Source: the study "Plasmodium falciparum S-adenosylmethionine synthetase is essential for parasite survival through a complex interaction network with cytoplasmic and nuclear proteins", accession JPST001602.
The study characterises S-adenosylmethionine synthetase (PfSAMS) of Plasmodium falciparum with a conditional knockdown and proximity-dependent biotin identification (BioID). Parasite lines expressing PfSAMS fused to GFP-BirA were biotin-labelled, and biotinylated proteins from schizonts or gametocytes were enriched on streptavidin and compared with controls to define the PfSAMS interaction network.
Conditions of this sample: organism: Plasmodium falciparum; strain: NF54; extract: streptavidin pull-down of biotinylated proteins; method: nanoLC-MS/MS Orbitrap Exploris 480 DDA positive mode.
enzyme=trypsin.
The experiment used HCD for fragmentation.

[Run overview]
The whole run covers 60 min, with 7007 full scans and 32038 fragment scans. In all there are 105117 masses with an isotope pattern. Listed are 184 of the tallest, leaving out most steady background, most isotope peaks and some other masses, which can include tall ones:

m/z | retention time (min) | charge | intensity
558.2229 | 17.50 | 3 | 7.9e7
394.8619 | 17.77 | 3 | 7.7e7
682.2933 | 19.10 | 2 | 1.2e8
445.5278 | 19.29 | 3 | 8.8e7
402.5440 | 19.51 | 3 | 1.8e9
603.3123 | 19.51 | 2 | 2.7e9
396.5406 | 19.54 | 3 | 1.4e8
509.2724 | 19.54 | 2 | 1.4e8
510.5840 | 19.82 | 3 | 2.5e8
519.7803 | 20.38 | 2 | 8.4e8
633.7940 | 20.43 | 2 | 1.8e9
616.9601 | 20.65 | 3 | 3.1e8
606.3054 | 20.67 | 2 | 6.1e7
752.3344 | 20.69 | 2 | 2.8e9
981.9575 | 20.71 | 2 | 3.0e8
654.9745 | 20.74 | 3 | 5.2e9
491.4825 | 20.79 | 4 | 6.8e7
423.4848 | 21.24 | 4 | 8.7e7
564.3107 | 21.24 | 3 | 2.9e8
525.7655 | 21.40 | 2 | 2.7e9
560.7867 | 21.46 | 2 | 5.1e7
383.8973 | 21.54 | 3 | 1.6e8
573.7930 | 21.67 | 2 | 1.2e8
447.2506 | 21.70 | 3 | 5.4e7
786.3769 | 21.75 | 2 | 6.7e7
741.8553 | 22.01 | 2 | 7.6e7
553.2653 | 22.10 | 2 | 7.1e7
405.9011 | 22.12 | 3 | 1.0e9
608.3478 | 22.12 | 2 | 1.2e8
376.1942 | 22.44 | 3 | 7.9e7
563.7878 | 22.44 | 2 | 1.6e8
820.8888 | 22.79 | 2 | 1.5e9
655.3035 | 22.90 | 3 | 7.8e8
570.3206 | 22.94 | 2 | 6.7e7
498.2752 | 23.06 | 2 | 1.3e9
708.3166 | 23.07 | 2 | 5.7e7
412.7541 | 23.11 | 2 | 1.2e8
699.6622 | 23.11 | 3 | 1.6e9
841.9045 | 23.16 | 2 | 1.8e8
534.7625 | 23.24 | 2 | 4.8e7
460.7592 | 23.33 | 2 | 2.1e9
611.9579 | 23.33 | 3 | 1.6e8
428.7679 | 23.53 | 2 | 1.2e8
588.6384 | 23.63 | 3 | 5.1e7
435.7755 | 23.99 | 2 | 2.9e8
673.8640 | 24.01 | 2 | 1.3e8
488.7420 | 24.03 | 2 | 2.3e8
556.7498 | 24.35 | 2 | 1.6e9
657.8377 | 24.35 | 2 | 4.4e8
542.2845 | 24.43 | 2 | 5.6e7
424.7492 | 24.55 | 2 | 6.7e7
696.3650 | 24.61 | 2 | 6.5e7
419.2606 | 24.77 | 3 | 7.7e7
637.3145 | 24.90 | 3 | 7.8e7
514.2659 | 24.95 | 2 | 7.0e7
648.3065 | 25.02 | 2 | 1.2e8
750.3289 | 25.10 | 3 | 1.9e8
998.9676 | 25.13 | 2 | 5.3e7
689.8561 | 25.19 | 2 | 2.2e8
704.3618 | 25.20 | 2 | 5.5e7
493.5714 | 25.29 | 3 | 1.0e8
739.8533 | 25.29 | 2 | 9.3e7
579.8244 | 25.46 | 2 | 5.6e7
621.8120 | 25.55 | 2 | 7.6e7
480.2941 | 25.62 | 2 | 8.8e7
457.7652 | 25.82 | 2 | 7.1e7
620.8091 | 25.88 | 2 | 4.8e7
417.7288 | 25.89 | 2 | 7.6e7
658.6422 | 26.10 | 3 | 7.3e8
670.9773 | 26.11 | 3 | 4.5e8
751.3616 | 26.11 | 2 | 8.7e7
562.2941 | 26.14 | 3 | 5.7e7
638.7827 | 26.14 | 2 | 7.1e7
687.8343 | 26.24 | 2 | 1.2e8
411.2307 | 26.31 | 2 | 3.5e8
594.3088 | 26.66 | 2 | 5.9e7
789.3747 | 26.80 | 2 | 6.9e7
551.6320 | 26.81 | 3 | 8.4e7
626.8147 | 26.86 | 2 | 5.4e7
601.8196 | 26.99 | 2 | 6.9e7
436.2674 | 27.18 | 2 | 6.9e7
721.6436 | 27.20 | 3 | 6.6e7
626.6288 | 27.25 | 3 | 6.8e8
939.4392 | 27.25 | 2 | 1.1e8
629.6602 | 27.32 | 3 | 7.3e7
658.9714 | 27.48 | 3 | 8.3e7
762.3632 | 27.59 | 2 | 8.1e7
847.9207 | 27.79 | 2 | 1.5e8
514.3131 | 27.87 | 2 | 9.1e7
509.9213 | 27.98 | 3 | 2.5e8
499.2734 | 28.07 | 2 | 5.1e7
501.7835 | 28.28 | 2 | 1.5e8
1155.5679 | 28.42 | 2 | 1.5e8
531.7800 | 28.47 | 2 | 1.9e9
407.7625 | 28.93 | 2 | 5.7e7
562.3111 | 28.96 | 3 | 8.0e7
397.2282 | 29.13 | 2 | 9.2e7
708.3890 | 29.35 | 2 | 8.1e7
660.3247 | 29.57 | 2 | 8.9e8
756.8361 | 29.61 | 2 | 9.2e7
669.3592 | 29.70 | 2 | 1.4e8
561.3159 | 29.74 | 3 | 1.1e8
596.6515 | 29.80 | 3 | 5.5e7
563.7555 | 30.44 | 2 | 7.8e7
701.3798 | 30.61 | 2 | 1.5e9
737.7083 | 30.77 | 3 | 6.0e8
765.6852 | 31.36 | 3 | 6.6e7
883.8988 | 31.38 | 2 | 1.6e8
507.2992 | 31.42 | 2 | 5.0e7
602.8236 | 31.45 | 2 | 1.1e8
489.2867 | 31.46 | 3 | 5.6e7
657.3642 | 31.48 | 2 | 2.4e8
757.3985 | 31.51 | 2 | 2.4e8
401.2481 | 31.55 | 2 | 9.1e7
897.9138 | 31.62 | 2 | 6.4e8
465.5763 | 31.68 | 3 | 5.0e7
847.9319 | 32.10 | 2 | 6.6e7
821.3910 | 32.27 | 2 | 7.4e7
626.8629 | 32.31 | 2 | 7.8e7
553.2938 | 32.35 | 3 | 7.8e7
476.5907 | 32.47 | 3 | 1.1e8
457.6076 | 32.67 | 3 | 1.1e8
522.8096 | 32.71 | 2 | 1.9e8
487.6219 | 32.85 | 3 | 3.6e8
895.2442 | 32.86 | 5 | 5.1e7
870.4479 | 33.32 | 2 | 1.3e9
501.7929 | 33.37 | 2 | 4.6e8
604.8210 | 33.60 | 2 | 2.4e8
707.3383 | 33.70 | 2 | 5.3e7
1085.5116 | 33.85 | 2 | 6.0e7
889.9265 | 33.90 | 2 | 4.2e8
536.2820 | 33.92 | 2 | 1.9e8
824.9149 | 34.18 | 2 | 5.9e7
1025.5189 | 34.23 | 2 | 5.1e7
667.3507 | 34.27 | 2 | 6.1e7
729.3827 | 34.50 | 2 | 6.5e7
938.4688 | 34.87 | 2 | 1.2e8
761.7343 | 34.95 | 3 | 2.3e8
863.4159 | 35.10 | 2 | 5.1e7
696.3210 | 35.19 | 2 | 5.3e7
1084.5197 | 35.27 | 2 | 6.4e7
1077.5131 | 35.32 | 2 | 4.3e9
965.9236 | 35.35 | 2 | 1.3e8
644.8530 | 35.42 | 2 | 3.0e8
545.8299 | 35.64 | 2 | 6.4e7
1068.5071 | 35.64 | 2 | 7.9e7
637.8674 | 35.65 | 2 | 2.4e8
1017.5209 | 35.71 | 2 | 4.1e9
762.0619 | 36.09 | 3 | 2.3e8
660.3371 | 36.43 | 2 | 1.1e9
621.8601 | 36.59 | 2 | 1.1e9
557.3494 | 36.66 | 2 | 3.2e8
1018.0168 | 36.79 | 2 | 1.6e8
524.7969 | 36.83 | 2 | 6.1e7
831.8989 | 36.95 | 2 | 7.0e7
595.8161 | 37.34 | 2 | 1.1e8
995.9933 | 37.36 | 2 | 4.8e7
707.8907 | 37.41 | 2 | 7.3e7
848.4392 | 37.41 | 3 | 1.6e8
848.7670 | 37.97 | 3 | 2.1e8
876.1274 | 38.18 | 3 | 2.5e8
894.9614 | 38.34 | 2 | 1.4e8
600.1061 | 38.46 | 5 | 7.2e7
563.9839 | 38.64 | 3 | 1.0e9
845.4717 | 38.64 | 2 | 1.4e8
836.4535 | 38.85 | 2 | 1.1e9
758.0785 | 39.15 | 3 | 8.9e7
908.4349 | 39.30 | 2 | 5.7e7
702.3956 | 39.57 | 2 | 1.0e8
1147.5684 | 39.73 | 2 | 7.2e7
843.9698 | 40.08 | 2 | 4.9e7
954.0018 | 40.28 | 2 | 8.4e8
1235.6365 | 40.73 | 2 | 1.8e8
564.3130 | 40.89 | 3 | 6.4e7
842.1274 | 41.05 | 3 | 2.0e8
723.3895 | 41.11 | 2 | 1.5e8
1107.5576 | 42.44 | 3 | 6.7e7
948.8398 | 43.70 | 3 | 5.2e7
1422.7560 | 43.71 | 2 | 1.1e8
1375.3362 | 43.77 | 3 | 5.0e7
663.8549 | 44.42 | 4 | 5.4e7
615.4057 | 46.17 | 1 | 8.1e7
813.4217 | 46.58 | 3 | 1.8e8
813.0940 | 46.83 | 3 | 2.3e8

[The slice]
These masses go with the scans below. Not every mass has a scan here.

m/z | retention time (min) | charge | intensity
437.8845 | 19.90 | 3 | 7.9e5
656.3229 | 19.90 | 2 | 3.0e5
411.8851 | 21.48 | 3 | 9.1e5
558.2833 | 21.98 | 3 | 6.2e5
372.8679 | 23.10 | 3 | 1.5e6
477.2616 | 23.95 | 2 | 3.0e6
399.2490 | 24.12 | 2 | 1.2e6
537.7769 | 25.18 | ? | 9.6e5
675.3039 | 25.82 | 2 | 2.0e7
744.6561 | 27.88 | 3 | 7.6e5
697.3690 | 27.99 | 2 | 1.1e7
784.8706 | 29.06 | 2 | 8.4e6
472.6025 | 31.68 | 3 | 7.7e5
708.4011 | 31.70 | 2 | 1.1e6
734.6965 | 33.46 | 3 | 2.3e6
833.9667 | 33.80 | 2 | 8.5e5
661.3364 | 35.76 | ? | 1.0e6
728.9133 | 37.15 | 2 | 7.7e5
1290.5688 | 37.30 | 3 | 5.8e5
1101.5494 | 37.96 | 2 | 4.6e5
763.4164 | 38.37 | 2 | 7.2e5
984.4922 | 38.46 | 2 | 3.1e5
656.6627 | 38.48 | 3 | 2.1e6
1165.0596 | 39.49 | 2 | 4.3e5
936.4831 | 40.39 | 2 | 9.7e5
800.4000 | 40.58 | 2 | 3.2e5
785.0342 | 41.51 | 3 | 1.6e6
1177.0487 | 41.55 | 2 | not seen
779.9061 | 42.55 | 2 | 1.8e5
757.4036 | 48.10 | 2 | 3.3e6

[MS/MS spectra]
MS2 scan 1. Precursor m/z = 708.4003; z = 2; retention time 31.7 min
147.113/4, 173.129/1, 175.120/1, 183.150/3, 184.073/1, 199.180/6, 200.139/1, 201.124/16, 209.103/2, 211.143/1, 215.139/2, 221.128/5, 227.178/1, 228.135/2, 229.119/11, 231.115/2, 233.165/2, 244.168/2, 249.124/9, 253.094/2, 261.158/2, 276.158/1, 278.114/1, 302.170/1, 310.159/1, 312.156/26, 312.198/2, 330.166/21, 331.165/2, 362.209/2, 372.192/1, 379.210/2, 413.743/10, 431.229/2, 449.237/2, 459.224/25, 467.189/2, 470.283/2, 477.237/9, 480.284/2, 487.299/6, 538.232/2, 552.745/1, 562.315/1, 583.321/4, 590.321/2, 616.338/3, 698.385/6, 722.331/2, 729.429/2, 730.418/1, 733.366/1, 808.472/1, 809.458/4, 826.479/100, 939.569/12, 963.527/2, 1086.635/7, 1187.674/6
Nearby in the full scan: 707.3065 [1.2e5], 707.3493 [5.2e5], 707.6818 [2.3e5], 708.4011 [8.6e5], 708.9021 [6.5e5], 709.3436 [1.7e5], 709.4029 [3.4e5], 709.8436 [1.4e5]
Match: DITFIPIESRPK
Confidence in the match: 99%
Ions assigned: y1+ 147.11, IP-CO internal 183.15, a2+ 201.12, IP internal 211.14, IT internal 215.14, TF-CO internal 221.13, b2+ 229.12, TF-H2O internal 231.12, y2+ 244.17, TF internal 249.12, a3+ 302.17, b3-H2O+ 312.16, b3+ 330.17, ITF internal 362.21, y7++ 413.74, a4+ 449.24, b4-H2O+ 459.22, y8++ 470.28, b4+ 477.24, y4+ 487.30, PIESR internal 583.32, b5+ 590.32, y5+ 616.34, y6+ 729.43, y7-H2O+ 808.47, y7-NH3+ 809.46, y7+ 826.48, y8+ 939.57, y9+ 1086.64, y10+ 1187.67

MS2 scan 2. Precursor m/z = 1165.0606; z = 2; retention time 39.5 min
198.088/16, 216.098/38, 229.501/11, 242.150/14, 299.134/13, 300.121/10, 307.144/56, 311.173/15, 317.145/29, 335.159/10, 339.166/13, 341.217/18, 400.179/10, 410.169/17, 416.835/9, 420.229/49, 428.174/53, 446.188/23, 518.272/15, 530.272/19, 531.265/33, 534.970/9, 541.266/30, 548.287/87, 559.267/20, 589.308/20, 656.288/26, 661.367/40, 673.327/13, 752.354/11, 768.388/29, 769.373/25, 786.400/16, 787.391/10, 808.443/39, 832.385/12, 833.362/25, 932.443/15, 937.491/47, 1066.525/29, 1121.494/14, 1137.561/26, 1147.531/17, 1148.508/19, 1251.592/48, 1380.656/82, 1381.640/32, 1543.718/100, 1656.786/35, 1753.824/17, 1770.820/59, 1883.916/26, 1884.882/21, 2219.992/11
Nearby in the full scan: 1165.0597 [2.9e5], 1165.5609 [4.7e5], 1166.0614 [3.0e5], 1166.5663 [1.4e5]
Match: ETSQLNLYENAEEFIQLC[Carbamidomethyl]K
Confidence in the match: 99%
Ions assigned: SQ-H2O internal 198.09, SQ internal 216.10, QL internal 242.15, TSQ-H2O internal 299.13, b3-H2O+ 300.12, y2+ 307.14, TSQ internal 317.15, LNL internal 341.22, y3+ 420.23, b4-H2O+ 428.17, b4+ 446.19, y4-H2O+ 530.27, y4-NH3+ 531.27, b5-H2O+ 541.27, y4+ 548.29, b5+ 559.27, b6-NH3+ 656.29, y5+ 661.37, b6+ 673.33, b7-H2O+ 768.39, b7-NH3+ 769.37, b7+ 786.40, y6+ 808.44, b8-NH3+ 932.44, y7+ 937.49, y8+ 1066.53, y9+ 1137.56, y10+ 1251.59, y11+ 1380.66, y12+ 1543.72, y13+ 1656.79, y14-NH3+ 1753.82, y14+ 1770.82, y15+ 1883.92

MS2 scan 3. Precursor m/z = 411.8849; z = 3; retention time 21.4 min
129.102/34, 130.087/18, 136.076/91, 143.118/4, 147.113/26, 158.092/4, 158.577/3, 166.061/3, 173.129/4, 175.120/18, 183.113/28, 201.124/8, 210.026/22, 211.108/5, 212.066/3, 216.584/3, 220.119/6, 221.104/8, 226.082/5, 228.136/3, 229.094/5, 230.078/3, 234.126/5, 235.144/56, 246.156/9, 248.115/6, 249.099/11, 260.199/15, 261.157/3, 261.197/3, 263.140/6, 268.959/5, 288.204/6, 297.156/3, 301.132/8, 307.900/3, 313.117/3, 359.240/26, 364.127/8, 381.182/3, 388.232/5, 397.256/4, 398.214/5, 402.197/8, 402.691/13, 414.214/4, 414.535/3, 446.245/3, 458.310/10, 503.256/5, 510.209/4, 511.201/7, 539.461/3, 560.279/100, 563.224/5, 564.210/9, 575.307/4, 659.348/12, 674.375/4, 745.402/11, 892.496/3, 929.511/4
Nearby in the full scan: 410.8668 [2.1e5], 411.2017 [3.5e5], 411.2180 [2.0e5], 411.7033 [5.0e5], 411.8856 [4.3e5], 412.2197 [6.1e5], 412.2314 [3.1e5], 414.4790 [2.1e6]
Match: INNFALYHNK
Confidence in the match: 55%
Ions assigned: y1-H2O+ 129.10, y1-NH3+ 130.09, imm. Y 136.08, y1+ 147.11, b2-NH3+ 211.11, b2+ 228.14, y2+ 261.16, y3-NH3+ 381.18, y3+ 398.21, LYH internal 414.21, NFAL internal 446.25, b5+ 560.28, y5+ 674.38, y6+ 745.40

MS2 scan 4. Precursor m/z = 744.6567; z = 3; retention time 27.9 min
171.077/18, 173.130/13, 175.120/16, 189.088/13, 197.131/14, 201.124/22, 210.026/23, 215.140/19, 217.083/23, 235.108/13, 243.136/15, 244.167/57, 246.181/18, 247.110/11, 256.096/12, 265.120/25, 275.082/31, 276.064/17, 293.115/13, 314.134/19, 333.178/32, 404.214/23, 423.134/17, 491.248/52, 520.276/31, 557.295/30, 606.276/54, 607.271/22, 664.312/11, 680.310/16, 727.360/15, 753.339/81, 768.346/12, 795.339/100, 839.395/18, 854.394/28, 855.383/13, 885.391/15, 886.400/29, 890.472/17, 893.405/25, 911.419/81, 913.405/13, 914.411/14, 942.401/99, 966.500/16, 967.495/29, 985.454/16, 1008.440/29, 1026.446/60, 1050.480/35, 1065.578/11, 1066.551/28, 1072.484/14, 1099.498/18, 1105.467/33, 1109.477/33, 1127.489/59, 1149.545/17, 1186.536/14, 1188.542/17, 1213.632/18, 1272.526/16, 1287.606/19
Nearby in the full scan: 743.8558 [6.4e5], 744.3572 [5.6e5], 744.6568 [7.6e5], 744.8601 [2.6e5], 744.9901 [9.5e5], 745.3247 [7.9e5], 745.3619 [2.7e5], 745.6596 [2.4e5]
Match: KYEVC[Carbamidomethyl]DFYTDGTFDSAGEK
Confidence in the match: 99%
Ions assigned: TD-CO internal 189.09, TD internal 217.08, YT-H2O internal 247.11, YT internal 265.12, C[Carbamidomethyl]D internal 276.06, YE internal 293.12, y3+ 333.18, y4+ 404.21, C[Carbamidomethyl]DF internal 423.13, y5+ 491.25, b4+ 520.28, y6+ 606.28, b5+ 680.31, y7+ 753.34, b6+ 795.34, y8+ 854.39, y9-H2O+ 893.41, y9+ 911.42, a7+ 914.41, b7+ 942.40, y10-H2O+ 1008.44, y10+ 1026.45, b8+ 1105.47, y11-H2O+ 1109.48, y11+ 1127.49, y12-H2O+ 1272.53

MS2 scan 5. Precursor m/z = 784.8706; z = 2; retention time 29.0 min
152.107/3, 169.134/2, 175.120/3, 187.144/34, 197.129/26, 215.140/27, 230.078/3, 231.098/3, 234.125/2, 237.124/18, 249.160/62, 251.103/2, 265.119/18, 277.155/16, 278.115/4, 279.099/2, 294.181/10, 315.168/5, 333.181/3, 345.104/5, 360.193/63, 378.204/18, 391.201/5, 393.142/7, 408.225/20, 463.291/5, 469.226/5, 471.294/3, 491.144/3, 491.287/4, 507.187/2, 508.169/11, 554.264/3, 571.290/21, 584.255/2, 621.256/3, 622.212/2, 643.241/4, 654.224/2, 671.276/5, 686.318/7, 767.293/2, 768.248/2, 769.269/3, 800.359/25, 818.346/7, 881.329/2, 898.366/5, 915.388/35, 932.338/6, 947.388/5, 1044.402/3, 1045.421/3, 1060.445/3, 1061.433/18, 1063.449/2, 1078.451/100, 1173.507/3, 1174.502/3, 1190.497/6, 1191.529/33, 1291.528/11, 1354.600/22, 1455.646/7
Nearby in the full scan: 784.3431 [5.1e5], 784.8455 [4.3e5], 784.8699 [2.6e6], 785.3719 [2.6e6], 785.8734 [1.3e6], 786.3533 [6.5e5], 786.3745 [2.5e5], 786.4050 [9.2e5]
Match: ITYIYDNDYNFK
Confidence in the match: 99%
Ions assigned: a2+ 187.14, b2-H2O+ 197.13, b2+ 215.14, DN internal 230.08, TY-CO internal 237.12, YD-CO internal 251.10, TY internal 265.12, y2-NH3+ 277.16, YN internal 278.12, YD internal 279.10, y2+ 294.18, DND internal 345.10, b3-H2O+ 360.19, b3+ 378.20, y3-NH3+ 391.20, YDN internal 393.14, y3+ 408.23, a4+ 463.29, b4+ 491.29, NDYN internal 507.19, YDND internal 508.17, y4-NH3+ 554.26, y4+ 571.29, y5+ 686.32, y6+ 800.36, y7-NH3+ 898.37, y7+ 915.39, y8-H2O+ 1060.45, y8-NH3+ 1061.43, y8+ 1078.45, y9-NH3+ 1174.50, y9+ 1191.53, y10+ 1354.60, y11+ 1455.65

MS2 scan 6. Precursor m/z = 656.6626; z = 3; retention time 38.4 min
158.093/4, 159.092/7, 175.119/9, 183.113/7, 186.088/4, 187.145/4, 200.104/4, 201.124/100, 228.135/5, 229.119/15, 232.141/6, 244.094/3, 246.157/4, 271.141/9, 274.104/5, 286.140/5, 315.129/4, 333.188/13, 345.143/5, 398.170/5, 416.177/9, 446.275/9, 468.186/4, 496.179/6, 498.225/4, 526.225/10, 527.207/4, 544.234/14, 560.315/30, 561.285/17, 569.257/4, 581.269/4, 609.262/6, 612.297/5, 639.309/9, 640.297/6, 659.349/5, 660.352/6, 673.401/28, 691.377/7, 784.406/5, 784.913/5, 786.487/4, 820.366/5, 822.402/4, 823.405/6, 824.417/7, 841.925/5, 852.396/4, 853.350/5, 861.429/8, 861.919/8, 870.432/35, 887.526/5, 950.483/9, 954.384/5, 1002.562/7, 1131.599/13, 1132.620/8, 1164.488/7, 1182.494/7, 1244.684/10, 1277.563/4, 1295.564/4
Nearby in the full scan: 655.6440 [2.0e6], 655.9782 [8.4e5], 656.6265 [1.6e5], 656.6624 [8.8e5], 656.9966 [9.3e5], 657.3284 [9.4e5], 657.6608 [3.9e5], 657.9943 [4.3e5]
Match: DLGN[Deamidated]GEHLEDTILNITGR
Confidence in the match: 98%
Ions assigned: y1-NH3+ 158.09, y1+ 175.12, a2+ 201.12, LN internal 228.14, b2+ 229.12, y2+ 232.14, b3+ 286.14, y3+ 333.19, y4+ 446.28, y5+ 560.32, y6+ 673.40, y12++ 691.38, y14++ 784.41, y14++ isotope 784.91, y7+ 786.49, y15++ 841.93, y16-H2O++ 861.43, y16-NH3++ 861.92, y16++ 870.43, y8+ 887.53, y9+ 1002.56, y10+ 1131.60, b11-H2O+ 1164.49, b11+ 1182.49, y11+ 1244.68, b12-H2O+ 1277.56, b12+ 1295.56

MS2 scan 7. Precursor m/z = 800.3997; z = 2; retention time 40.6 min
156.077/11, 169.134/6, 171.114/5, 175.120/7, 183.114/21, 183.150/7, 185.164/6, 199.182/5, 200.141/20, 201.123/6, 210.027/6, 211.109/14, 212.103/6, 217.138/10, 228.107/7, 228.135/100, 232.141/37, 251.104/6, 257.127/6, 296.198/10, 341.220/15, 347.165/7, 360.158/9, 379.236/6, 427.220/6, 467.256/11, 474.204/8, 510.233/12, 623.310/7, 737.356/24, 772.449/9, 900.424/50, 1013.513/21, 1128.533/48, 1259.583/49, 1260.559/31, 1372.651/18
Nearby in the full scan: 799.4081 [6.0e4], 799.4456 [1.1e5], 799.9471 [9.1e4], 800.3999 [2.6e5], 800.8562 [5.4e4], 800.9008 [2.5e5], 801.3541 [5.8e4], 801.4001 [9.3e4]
Match: LNIMDIYNLYDGR
Confidence in the match: 99%
Ions assigned: y1+ 175.12, a2+ 200.14, b2-NH3+ 211.11, b2+ 228.14, y2+ 232.14, b3+ 341.22, y3+ 347.17, IMD internal 360.16, NIMD internal 474.20, y4+ 510.23, y5+ 623.31, y6+ 737.36, y7+ 900.42, y8+ 1013.51, y9+ 1128.53, y10+ 1259.58, y11+ 1372.65

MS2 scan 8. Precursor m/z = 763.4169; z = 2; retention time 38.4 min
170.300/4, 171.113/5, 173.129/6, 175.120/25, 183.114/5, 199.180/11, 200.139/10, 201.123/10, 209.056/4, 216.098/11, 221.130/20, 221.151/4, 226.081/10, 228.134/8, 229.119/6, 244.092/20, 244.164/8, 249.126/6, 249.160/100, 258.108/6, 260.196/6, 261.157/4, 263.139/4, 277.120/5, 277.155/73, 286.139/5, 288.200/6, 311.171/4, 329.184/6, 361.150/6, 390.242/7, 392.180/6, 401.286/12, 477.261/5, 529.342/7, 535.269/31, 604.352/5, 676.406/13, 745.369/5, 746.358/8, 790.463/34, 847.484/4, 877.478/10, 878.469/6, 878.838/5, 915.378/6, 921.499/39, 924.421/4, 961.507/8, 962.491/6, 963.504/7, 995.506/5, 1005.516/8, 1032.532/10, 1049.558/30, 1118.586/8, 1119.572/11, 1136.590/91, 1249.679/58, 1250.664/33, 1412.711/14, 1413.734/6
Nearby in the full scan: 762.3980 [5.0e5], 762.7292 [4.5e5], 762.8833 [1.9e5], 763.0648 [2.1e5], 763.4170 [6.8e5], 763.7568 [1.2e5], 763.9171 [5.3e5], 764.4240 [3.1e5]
Match: IYLSQMNFQLIR
Confidence in the match: 99%
Ions assigned: LS-CO internal 173.13, y1+ 175.12, LS-H2O internal 183.11, LS internal 201.12, SQ internal 216.10, a2+ 249.16, b2+ 277.16, y2+ 288.20, LSQ-H2O internal 311.17, LSQ internal 329.18, b3+ 390.24, y3+ 401.29, y4+ 529.34, y5+ 676.41, y6+ 790.46, y7+ 921.50, y8-NH3+ 1032.53, y8+ 1049.56, y9-H2O+ 1118.59, y9-NH3+ 1119.57, y9+ 1136.59, y10+ 1249.68, y11+ 1412.71

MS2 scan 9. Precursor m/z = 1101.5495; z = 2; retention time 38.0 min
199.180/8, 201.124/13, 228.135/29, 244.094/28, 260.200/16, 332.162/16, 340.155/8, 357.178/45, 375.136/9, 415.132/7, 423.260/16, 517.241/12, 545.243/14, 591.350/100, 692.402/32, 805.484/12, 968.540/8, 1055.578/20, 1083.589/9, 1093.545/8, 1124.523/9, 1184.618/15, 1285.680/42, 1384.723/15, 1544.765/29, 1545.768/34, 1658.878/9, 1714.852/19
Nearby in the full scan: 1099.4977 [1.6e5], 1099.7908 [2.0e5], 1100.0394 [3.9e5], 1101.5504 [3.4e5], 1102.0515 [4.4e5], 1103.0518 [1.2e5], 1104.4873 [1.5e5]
Match: INEMGLC[Carbamidomethyl]VTESYLTPAYIK
Confidence in the match: 99%
Ions assigned: VT internal 201.12, b2+ 228.14, NE internal 244.09, y2+ 260.20, PAY internal 332.16, b3-NH3+ 340.16, b3+ 357.18, NEM internal 375.14, y3+ 423.26, a5+ 517.24, b5+ 545.24, y5+ 591.35, y6+ 692.40, y7+ 805.48, y8+ 968.54, y9+ 1055.58, y10+ 1184.62, y11+ 1285.68, y12+ 1384.72, y13+ 1544.77, y13+ isotope 1545.77, y15+ 1714.85

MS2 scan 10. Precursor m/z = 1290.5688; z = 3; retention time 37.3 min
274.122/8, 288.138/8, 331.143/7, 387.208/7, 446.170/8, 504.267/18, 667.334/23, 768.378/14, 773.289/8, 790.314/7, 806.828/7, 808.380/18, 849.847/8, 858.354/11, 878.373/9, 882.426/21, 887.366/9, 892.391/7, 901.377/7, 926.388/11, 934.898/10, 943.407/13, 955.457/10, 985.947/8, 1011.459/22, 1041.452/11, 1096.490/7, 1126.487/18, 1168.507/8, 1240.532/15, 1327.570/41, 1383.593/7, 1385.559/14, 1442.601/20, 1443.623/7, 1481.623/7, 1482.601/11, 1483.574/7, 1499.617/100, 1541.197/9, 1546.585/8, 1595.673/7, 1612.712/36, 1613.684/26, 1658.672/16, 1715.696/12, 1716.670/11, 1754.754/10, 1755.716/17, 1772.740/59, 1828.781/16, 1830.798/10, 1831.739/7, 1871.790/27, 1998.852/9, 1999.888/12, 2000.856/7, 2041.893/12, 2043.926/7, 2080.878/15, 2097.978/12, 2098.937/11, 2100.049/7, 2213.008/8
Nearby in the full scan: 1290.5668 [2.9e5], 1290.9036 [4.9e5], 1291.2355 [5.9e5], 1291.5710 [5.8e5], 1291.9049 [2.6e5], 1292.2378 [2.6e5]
Match: SNMNDEVLQHGC[Carbamidomethyl]C[Carbamidomethyl]LGLGLVC[Carbamidomethyl]LGDSNDENTYDELK
Confidence in the match: 99%
Ions assigned: C[Carbamidomethyl]L internal 274.12, C[Carbamidomethyl]LG internal 331.14, C[Carbamidomethyl]LGD internal 446.17, y4+ 504.27, y5+ 667.33, y6+ 768.38, b13++ 773.29, b7+ 790.31, b15-NH3++ 849.85, b15++ 858.35, y7+ 882.43, b17-NH3++ 934.90, b17++ 943.41, y8+ 1011.46, y9+ 1126.49, b10+ 1168.51, y10+ 1240.53, y11+ 1327.57, b12+ 1385.56, y12+ 1442.60, y13-H2O+ 1481.62, y13-NH3+ 1482.60, y13+ 1499.62, y14-NH3+ 1595.67, y14+ 1612.71, b14+ 1658.67, b15+ 1715.70, y15-NH3+ 1755.72, y15+ 1772.74, b16+ 1828.78, y16+ 1871.79, b18+ 1998.85, y18+ 2041.89, b19+ 2097.98

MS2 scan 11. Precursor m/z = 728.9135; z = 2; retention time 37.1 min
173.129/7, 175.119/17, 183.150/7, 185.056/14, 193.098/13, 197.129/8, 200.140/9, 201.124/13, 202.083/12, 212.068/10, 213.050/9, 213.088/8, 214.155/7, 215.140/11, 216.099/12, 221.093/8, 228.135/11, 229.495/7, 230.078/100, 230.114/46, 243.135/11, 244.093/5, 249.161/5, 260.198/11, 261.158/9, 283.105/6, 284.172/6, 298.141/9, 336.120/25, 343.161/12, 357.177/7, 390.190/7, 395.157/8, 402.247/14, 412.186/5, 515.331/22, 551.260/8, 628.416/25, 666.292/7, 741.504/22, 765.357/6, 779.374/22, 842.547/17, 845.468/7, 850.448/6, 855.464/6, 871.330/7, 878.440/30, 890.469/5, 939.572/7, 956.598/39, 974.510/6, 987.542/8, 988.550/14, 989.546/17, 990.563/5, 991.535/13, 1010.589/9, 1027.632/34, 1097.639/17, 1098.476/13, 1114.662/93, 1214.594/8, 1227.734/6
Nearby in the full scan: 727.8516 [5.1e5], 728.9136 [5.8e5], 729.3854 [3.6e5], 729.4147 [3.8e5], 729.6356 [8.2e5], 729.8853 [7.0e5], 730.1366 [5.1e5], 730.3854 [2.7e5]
Match: DNISANTLLLNLR
Confidence in the match: 99%
Ions assigned: IS-CO internal 173.13, y1+ 175.12, TL-H2O internal 197.13, NI-CO internal 200.14, IS internal 201.12, a2+ 202.08, b2-H2O+ 212.07, b2-NH3+ 213.05, TL internal 215.14, NT internal 216.10, NI internal 228.14, b2+ 230.08, b3+ 343.16, y3+ 402.25, b4-H2O+ 412.19, y4+ 515.33, y5+ 628.42, y6+ 741.50, y7+ 842.55, y8-NH3+ 939.57, y8+ 956.60, y9+ 1027.63, y10-NH3+ 1097.64, y10+ 1114.66, y11+ 1227.73

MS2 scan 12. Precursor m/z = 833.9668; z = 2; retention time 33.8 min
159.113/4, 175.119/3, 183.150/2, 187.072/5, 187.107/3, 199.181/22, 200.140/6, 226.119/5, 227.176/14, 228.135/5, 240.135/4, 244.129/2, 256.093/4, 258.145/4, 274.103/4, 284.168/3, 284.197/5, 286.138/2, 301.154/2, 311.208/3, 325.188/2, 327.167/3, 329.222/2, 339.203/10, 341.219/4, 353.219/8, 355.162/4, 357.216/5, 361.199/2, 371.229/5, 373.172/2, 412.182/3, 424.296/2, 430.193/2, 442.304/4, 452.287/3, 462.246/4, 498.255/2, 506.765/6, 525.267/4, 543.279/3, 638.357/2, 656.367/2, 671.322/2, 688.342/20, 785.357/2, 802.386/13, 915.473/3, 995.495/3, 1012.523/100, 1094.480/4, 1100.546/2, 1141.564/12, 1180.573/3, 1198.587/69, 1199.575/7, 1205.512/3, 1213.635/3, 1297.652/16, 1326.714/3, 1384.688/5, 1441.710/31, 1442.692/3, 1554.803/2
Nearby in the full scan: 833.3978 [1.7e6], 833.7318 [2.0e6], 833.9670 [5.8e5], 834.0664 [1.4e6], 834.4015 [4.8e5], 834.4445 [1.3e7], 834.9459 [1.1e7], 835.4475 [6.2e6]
Match: NIIIINK[Biotin]EDIQK
Confidence in the match: 30%
Competing matches: NIIIINKEDIQK[Biotin], probability 10%
These differ only in where the modification sits.
Ions assigned, taking the likeliest candidate: a2+ 200.14, b2+ 228.14, y2-NH3+ 258.15, b3+ 341.22, y3-NH3+ 371.23, y7+ 1100.55, y8+ 1213.64, y9+ 1326.71

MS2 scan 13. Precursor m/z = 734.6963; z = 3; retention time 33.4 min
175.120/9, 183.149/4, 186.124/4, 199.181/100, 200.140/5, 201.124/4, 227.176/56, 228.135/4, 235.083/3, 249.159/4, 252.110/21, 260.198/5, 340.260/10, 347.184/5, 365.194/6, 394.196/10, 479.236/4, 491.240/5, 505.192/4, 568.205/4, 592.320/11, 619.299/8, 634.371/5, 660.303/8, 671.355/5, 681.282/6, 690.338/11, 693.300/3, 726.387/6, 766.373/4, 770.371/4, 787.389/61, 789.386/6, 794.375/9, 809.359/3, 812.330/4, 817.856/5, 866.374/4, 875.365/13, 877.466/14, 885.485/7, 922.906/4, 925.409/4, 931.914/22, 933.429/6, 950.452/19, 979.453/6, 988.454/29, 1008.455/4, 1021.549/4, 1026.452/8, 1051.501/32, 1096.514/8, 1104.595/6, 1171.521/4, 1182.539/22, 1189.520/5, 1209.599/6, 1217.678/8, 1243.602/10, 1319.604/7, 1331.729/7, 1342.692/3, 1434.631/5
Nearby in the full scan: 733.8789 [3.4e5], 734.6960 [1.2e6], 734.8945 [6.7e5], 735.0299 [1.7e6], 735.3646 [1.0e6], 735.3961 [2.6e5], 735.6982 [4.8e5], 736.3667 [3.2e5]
Match: LIILDEADHMTYPAQNAMR
Confidence in the match: 99%
Ions assigned: y1+ 175.12, a2+ 199.18, b2+ 227.18, b3+ 340.26, y7++ 394.20, y4+ 491.24, y5+ 619.30, y11++ 660.30, y6+ 690.34, y7+ 787.39, y14++ 817.86, y15-H2O++ 866.37, y15++ 875.37, y16-H2O++ 922.91, y16++ 931.91, y8-NH3+ 933.43, y8+ 950.45, y17-H2O++ 979.45, y17++ 988.45, y9+ 1051.50, y10+ 1182.54, y11+ 1319.60, y12+ 1434.63

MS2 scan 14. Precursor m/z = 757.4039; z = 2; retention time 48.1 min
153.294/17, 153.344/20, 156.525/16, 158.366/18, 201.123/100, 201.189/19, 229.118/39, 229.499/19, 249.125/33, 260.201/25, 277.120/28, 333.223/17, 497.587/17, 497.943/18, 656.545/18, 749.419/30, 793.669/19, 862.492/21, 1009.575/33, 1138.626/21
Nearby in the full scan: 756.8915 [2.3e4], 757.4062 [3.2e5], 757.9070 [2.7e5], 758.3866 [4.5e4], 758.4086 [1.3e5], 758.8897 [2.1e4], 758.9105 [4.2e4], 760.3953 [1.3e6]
Match: DIFEFLNLFDLK
Confidence in the match: 99%
Ions assigned: a2+ 201.12, b2+ 229.12, FE-CO internal 249.13, y2+ 260.20, FE internal 277.12, y6+ 749.42, y7+ 862.49, y8+ 1009.58, y9+ 1138.63

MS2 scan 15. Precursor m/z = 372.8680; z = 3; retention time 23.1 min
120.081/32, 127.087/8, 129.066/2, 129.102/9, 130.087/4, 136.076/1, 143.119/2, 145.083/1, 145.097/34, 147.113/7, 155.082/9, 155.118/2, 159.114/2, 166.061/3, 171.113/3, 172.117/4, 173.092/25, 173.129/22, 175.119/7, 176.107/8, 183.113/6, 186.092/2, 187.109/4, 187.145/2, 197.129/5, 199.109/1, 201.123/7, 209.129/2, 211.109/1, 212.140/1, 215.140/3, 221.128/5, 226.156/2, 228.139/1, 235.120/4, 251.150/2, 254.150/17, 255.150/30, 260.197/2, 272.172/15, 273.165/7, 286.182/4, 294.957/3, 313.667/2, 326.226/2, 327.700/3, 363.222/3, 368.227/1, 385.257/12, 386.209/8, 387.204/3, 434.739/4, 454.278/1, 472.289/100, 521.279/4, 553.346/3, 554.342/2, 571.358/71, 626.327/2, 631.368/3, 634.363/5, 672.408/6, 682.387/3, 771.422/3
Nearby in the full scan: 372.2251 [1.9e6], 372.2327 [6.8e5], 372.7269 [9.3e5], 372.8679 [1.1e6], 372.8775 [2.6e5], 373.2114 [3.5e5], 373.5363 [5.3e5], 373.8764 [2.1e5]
Match: FTPHLTC[Carbamidomethyl]IK
Confidence in the match: 90%
Ions assigned: imm. F 120.08, y1-H2O+ 129.10, y1-NH3+ 130.09, y1+ 147.11, a2+ 221.13, y2+ 260.20, y6++ 386.21, y7++ 434.74, y4+ 521.28, y5+ 634.36, y6+ 771.42

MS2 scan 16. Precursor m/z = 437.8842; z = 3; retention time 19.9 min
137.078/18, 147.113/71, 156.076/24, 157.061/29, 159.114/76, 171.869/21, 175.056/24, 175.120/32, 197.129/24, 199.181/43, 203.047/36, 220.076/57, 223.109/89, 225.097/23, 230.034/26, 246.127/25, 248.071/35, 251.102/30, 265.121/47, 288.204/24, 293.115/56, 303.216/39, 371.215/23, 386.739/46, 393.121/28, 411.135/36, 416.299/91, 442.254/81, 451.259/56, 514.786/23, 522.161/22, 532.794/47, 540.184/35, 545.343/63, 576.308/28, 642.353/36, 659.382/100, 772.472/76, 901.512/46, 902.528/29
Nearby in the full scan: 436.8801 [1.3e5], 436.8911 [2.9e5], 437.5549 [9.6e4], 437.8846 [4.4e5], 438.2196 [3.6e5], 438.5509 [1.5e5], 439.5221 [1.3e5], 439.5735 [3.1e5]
Match: C[Carbamidomethyl]SYELNEIRK
Confidence in the match: 99%
Ions assigned: y1+ 147.11, a2+ 220.08, SY-CO internal 223.11, b2+ 248.07, SY internal 251.10, YE-CO internal 265.12, YE internal 293.12, y2+ 303.22, y6++ 386.74, b3-H2O+ 393.12, b3+ 411.14, y3+ 416.30, y7-H2O++ 442.25, y7++ 451.26, b4-H2O+ 522.16, y8++ 532.79, b4+ 540.18, y4+ 545.34, y9++ 576.31, y5-NH3+ 642.35, y5+ 659.38, y6+ 772.47, y7+ 901.51

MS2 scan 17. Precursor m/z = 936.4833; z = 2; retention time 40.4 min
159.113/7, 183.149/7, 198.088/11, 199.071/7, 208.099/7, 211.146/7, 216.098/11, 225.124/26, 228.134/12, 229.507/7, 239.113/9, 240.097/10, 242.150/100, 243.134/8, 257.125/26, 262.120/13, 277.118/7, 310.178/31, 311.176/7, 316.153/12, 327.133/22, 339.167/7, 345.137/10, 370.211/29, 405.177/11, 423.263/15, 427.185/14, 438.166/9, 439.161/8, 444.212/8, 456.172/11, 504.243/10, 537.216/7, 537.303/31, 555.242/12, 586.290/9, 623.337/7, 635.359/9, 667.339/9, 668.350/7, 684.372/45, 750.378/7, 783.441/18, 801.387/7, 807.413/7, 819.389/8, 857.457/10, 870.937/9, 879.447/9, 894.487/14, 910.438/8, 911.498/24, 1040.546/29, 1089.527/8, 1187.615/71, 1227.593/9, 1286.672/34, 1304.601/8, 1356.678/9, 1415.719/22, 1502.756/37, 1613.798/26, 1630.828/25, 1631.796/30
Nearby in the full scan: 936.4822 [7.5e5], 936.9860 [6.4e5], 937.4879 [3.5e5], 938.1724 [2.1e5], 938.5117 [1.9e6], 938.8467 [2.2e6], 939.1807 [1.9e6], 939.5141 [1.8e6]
Match: IQQSEVFEQVFNLYK
Confidence in the match: 99%
Ions assigned: QS-H2O internal 198.09, QS internal 216.10, b2-NH3+ 225.12, QV internal 228.13, b2+ 242.15, QQ internal 257.13, FN internal 262.12, FE internal 277.12, y2+ 310.18, SEV internal 316.15, b3+ 370.21, FEQ internal 405.18, y3+ 423.26, QSEV internal 444.21, VFEQ internal 504.24, y4+ 537.30, b5+ 586.29, b6-H2O+ 667.34, y5+ 684.37, y6+ 783.44, y14-H2O++ 870.94, y7-NH3+ 894.49, y7+ 911.50, y8+ 1040.55, b9+ 1089.53, y9+ 1187.62, y10+ 1286.67, y11+ 1415.72, y12+ 1502.76, y13-NH3+ 1613.80, y13+ 1630.83

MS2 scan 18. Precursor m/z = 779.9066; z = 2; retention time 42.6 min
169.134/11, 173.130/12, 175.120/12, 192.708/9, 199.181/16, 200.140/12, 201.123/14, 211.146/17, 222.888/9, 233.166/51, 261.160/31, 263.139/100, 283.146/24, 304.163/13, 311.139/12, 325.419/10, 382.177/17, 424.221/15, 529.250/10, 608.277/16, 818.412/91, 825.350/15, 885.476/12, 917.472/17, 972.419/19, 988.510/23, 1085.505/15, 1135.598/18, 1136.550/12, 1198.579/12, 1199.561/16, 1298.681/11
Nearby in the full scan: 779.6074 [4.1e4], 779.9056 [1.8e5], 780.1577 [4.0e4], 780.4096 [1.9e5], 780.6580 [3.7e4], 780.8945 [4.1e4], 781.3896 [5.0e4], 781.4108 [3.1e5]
Match: FLYFAVPLMSQDK
Confidence in the match: 99%
Ions assigned: a2+ 233.17, b2+ 261.16, YFA internal 382.18, b3+ 424.22, y5+ 608.28, y7+ 818.41, y8+ 917.47, y9+ 988.51, y10+ 1135.60

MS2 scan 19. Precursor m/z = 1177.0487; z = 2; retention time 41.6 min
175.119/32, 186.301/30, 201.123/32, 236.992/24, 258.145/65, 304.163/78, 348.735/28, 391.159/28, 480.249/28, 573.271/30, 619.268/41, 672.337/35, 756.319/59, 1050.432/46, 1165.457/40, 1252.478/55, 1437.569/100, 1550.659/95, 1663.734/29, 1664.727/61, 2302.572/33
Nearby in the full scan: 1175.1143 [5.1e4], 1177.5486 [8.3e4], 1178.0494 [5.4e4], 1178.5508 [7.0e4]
Match: SLGAFDVLLNASDYMHAEDER
Confidence in the match: 99%
Ions assigned: y1+ 175.12, b2+ 201.12, b3+ 258.15, y2+ 304.16, GAFD internal 391.16, b6-H2O+ 573.27, y5+ 619.27, b7-H2O+ 672.34, y6+ 756.32, y8+ 1050.43, y9+ 1165.46, y10+ 1252.48, y12+ 1437.57, y13+ 1550.66, y14+ 1663.73

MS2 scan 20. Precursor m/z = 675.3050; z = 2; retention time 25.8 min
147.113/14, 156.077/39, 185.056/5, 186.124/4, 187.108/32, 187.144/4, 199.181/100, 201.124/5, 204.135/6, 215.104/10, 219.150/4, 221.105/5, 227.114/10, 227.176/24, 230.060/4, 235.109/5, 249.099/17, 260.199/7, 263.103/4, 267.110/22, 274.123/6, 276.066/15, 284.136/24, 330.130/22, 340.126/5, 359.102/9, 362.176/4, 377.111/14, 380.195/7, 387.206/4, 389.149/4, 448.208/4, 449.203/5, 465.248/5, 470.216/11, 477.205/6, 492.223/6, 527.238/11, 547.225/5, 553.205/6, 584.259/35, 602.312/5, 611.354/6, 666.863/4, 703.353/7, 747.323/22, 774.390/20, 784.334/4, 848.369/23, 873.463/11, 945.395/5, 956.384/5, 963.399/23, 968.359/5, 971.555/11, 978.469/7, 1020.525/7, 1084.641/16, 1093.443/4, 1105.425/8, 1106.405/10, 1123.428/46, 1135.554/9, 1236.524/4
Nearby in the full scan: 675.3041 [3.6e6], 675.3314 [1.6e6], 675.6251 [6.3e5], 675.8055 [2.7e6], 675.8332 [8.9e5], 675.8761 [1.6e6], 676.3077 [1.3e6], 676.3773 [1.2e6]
Match: IIC[Carbamidomethyl]DTYGGWGAH
Confidence in the match: 99%
Ions assigned: y1+ 156.08, a2+ 199.18, y2+ 227.11, b2+ 227.18, IC[Carbamidomethyl] internal 274.12, C[Carbamidomethyl]D internal 276.07, y3+ 284.14, C[Carbamidomethyl]DT-H2O internal 359.10, C[Carbamidomethyl]DT internal 377.11, b3+ 387.21, IC[Carbamidomethyl]D internal 389.15, y4+ 470.22, y5+ 527.24, y6+ 584.26, y7+ 747.32, y8+ 848.37, y9-H2O+ 945.40, y9+ 963.40, y10-H2O+ 1105.43, y10+ 1123.43, y11+ 1236.52

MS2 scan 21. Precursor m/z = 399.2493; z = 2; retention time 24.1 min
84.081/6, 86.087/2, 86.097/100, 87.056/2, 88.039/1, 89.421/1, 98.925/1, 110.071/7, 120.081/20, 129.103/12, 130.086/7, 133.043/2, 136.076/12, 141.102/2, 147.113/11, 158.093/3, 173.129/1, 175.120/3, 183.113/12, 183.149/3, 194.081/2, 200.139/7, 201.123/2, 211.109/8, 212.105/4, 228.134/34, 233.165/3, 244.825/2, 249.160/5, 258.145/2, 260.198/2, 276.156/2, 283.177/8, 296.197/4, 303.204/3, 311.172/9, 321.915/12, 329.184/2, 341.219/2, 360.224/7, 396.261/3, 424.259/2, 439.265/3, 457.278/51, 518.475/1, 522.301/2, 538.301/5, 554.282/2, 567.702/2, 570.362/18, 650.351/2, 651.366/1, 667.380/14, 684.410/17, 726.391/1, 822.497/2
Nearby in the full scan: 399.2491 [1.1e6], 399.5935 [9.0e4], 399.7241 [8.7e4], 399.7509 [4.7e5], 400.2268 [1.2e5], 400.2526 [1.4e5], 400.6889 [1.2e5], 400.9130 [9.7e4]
Match: LNLPGGVK
Confidence in the match: 99%
Ions assigned: imm. K-NH3 84.08, imm. L/I 86.10, imm. N 87.06, y1-H2O+ 129.10, y1-NH3+ 130.09, y1+ 147.11, a2+ 200.14, b2-NH3+ 211.11, PGG internal 212.11, b2+ 228.13, y3+ 303.20, PGGV internal 311.17, b3+ 341.22, y4+ 360.22, y5+ 457.28, y6+ 570.36, y7-NH3+ 667.38, y7+ 684.41

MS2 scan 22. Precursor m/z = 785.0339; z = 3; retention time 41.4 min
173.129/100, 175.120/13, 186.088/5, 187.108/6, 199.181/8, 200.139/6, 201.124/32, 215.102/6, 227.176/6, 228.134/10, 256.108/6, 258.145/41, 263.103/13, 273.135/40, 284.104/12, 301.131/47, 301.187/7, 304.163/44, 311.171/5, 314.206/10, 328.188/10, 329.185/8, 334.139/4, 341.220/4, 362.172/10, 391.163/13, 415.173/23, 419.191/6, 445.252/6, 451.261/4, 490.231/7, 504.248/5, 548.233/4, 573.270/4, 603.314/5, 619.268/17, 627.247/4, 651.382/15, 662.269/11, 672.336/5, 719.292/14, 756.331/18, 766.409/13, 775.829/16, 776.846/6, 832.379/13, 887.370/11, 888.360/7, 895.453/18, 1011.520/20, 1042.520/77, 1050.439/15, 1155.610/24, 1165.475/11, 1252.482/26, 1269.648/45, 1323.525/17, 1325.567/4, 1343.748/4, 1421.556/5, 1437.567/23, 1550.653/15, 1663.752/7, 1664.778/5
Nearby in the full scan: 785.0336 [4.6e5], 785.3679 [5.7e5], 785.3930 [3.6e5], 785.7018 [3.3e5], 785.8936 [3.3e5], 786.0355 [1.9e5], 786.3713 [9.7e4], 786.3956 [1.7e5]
Same neutral mass as scan 19, in a different charge state and at about the same time. The peaks in common include that scan's y5+, y6+, y8+, y9+, y10+, y12+, y13+ and y14+.
Match: SLGAFDVLLNASDYMHAEDER
Confidence in the match: 99%
Ions assigned: a2+ 173.13, y1+ 175.12, NA internal 186.09, DV-CO internal 187.11, LL-CO internal 199.18, LN-CO internal 200.14, b2+ 201.12, DV internal 215.10, LL internal 227.18, LN internal 228.13, b3+ 258.15, FD internal 263.10, y5-H2O++ 301.13, a4+ 301.19, y2+ 304.16, b4-H2O+ 311.17, DVL internal 328.19, b4+ 329.19, AFD internal 334.14, LLN internal 341.22, FDV internal 362.17, GAFD internal 391.16, y3+ 419.19, y4+ 548.23, b6-H2O+ 573.27, y5+ 619.27, y11++ 662.27, b7-H2O+ 672.34, y12++ 719.29, y6+ 756.33, y13++ 775.83, y14++ 832.38, y7+ 887.37, y8+ 1050.44, y9+ 1165.48, y10+ 1252.48, y11+ 1323.53, y12+ 1437.57, y13+ 1550.65, y14+ 1663.75
Likely interfering peptide: NWNIFEDSLLYR, 2+, precursor 785.39. Ions: b3+ 415.17, y5+ 651.38, y6+ 766.41, y7+ 895.45, y8+ 1042.52, y9+ 1155.61, y10+ 1269.65

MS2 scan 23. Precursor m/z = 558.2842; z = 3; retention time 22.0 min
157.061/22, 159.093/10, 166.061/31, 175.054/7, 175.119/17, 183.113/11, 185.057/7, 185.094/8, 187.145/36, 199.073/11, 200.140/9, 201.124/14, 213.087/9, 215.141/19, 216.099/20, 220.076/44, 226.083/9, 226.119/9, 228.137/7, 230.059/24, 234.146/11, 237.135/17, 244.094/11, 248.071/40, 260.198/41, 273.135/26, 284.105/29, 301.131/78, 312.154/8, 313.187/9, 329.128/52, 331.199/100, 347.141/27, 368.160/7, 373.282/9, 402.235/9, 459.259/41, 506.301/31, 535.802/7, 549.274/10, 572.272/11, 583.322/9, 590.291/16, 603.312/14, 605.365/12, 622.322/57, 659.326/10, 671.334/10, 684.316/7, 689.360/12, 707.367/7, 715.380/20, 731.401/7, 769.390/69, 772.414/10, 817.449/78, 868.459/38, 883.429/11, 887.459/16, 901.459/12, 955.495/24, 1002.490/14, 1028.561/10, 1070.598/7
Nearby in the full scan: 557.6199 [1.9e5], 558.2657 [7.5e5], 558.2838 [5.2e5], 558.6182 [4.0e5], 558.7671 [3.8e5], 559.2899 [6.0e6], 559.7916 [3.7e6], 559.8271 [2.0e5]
Match: NEYTHANNENIILK
Confidence in the match: 90%
Ions assigned: y3++ 187.15, a2+ 216.10, b2-H2O+ 226.08, b2+ 244.09, y2+ 260.20, y3+ 373.28, y10++ 583.32, y12++ 715.38
Likely interfering peptide: C[Carbamidomethyl]SVFYGAPSK, 2+, precursor 558.27. Ions: y2+ 234.15, b2+ 248.07, y3+ 331.20, b3+ 347.14, y4+ 402.24, y5+ 459.26, y6+ 622.32, y7+ 769.39, y8+ 868.46, y9+ 955.50

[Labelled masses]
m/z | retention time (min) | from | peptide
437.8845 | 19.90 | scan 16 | C[Carbamidomethyl]SYELNEIRK
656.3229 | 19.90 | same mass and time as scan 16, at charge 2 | C[Carbamidomethyl]SYELNEIRK
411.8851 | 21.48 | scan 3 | INNFALYHNK (uncertain)
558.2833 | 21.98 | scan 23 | NEYTHANNENIILK
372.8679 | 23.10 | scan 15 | FTPHLTC[Carbamidomethyl]IK
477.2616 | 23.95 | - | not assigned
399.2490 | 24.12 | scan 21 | LNLPGGVK
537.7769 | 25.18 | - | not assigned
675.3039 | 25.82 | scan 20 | IIC[Carbamidomethyl]DTYGGWGAH
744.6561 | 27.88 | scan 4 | KYEVC[Carbamidomethyl]DFYTDGTFDSAGEK
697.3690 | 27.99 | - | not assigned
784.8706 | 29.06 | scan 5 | ITYIYDNDYNFK
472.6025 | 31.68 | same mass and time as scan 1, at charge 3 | DITFIPIESRPK
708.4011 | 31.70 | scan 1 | DITFIPIESRPK
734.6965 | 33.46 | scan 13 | LIILDEADHMTYPAQNAMR
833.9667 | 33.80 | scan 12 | NIIIINK[Biotin]EDIQK (only a guess)
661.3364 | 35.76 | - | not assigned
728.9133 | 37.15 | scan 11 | DNISANTLLLNLR
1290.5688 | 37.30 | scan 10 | SNMNDEVLQHGC[Carbamidomethyl]C[Carbamidomethyl]LGLGLVC[Carbamidomethyl]LGDSNDENTYDELK
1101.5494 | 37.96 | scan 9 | INEMGLC[Carbamidomethyl]VTESYLTPAYIK
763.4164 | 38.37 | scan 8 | IYLSQMNFQLIR
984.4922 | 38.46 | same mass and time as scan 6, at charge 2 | DLGN[Deamidated]GEHLEDTILNITGR
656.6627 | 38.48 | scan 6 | DLGN[Deamidated]GEHLEDTILNITGR
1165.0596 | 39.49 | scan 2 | ETSQLNLYENAEEFIQLC[Carbamidomethyl]K
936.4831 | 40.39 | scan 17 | IQQSEVFEQVFNLYK
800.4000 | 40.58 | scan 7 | LNIMDIYNLYDGR
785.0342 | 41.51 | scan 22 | SLGAFDVLLNASDYMHAEDER
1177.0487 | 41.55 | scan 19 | SLGAFDVLLNASDYMHAEDER
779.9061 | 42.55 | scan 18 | FLYFAVPLMSQDK
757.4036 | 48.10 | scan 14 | DIFEFLNLFDLK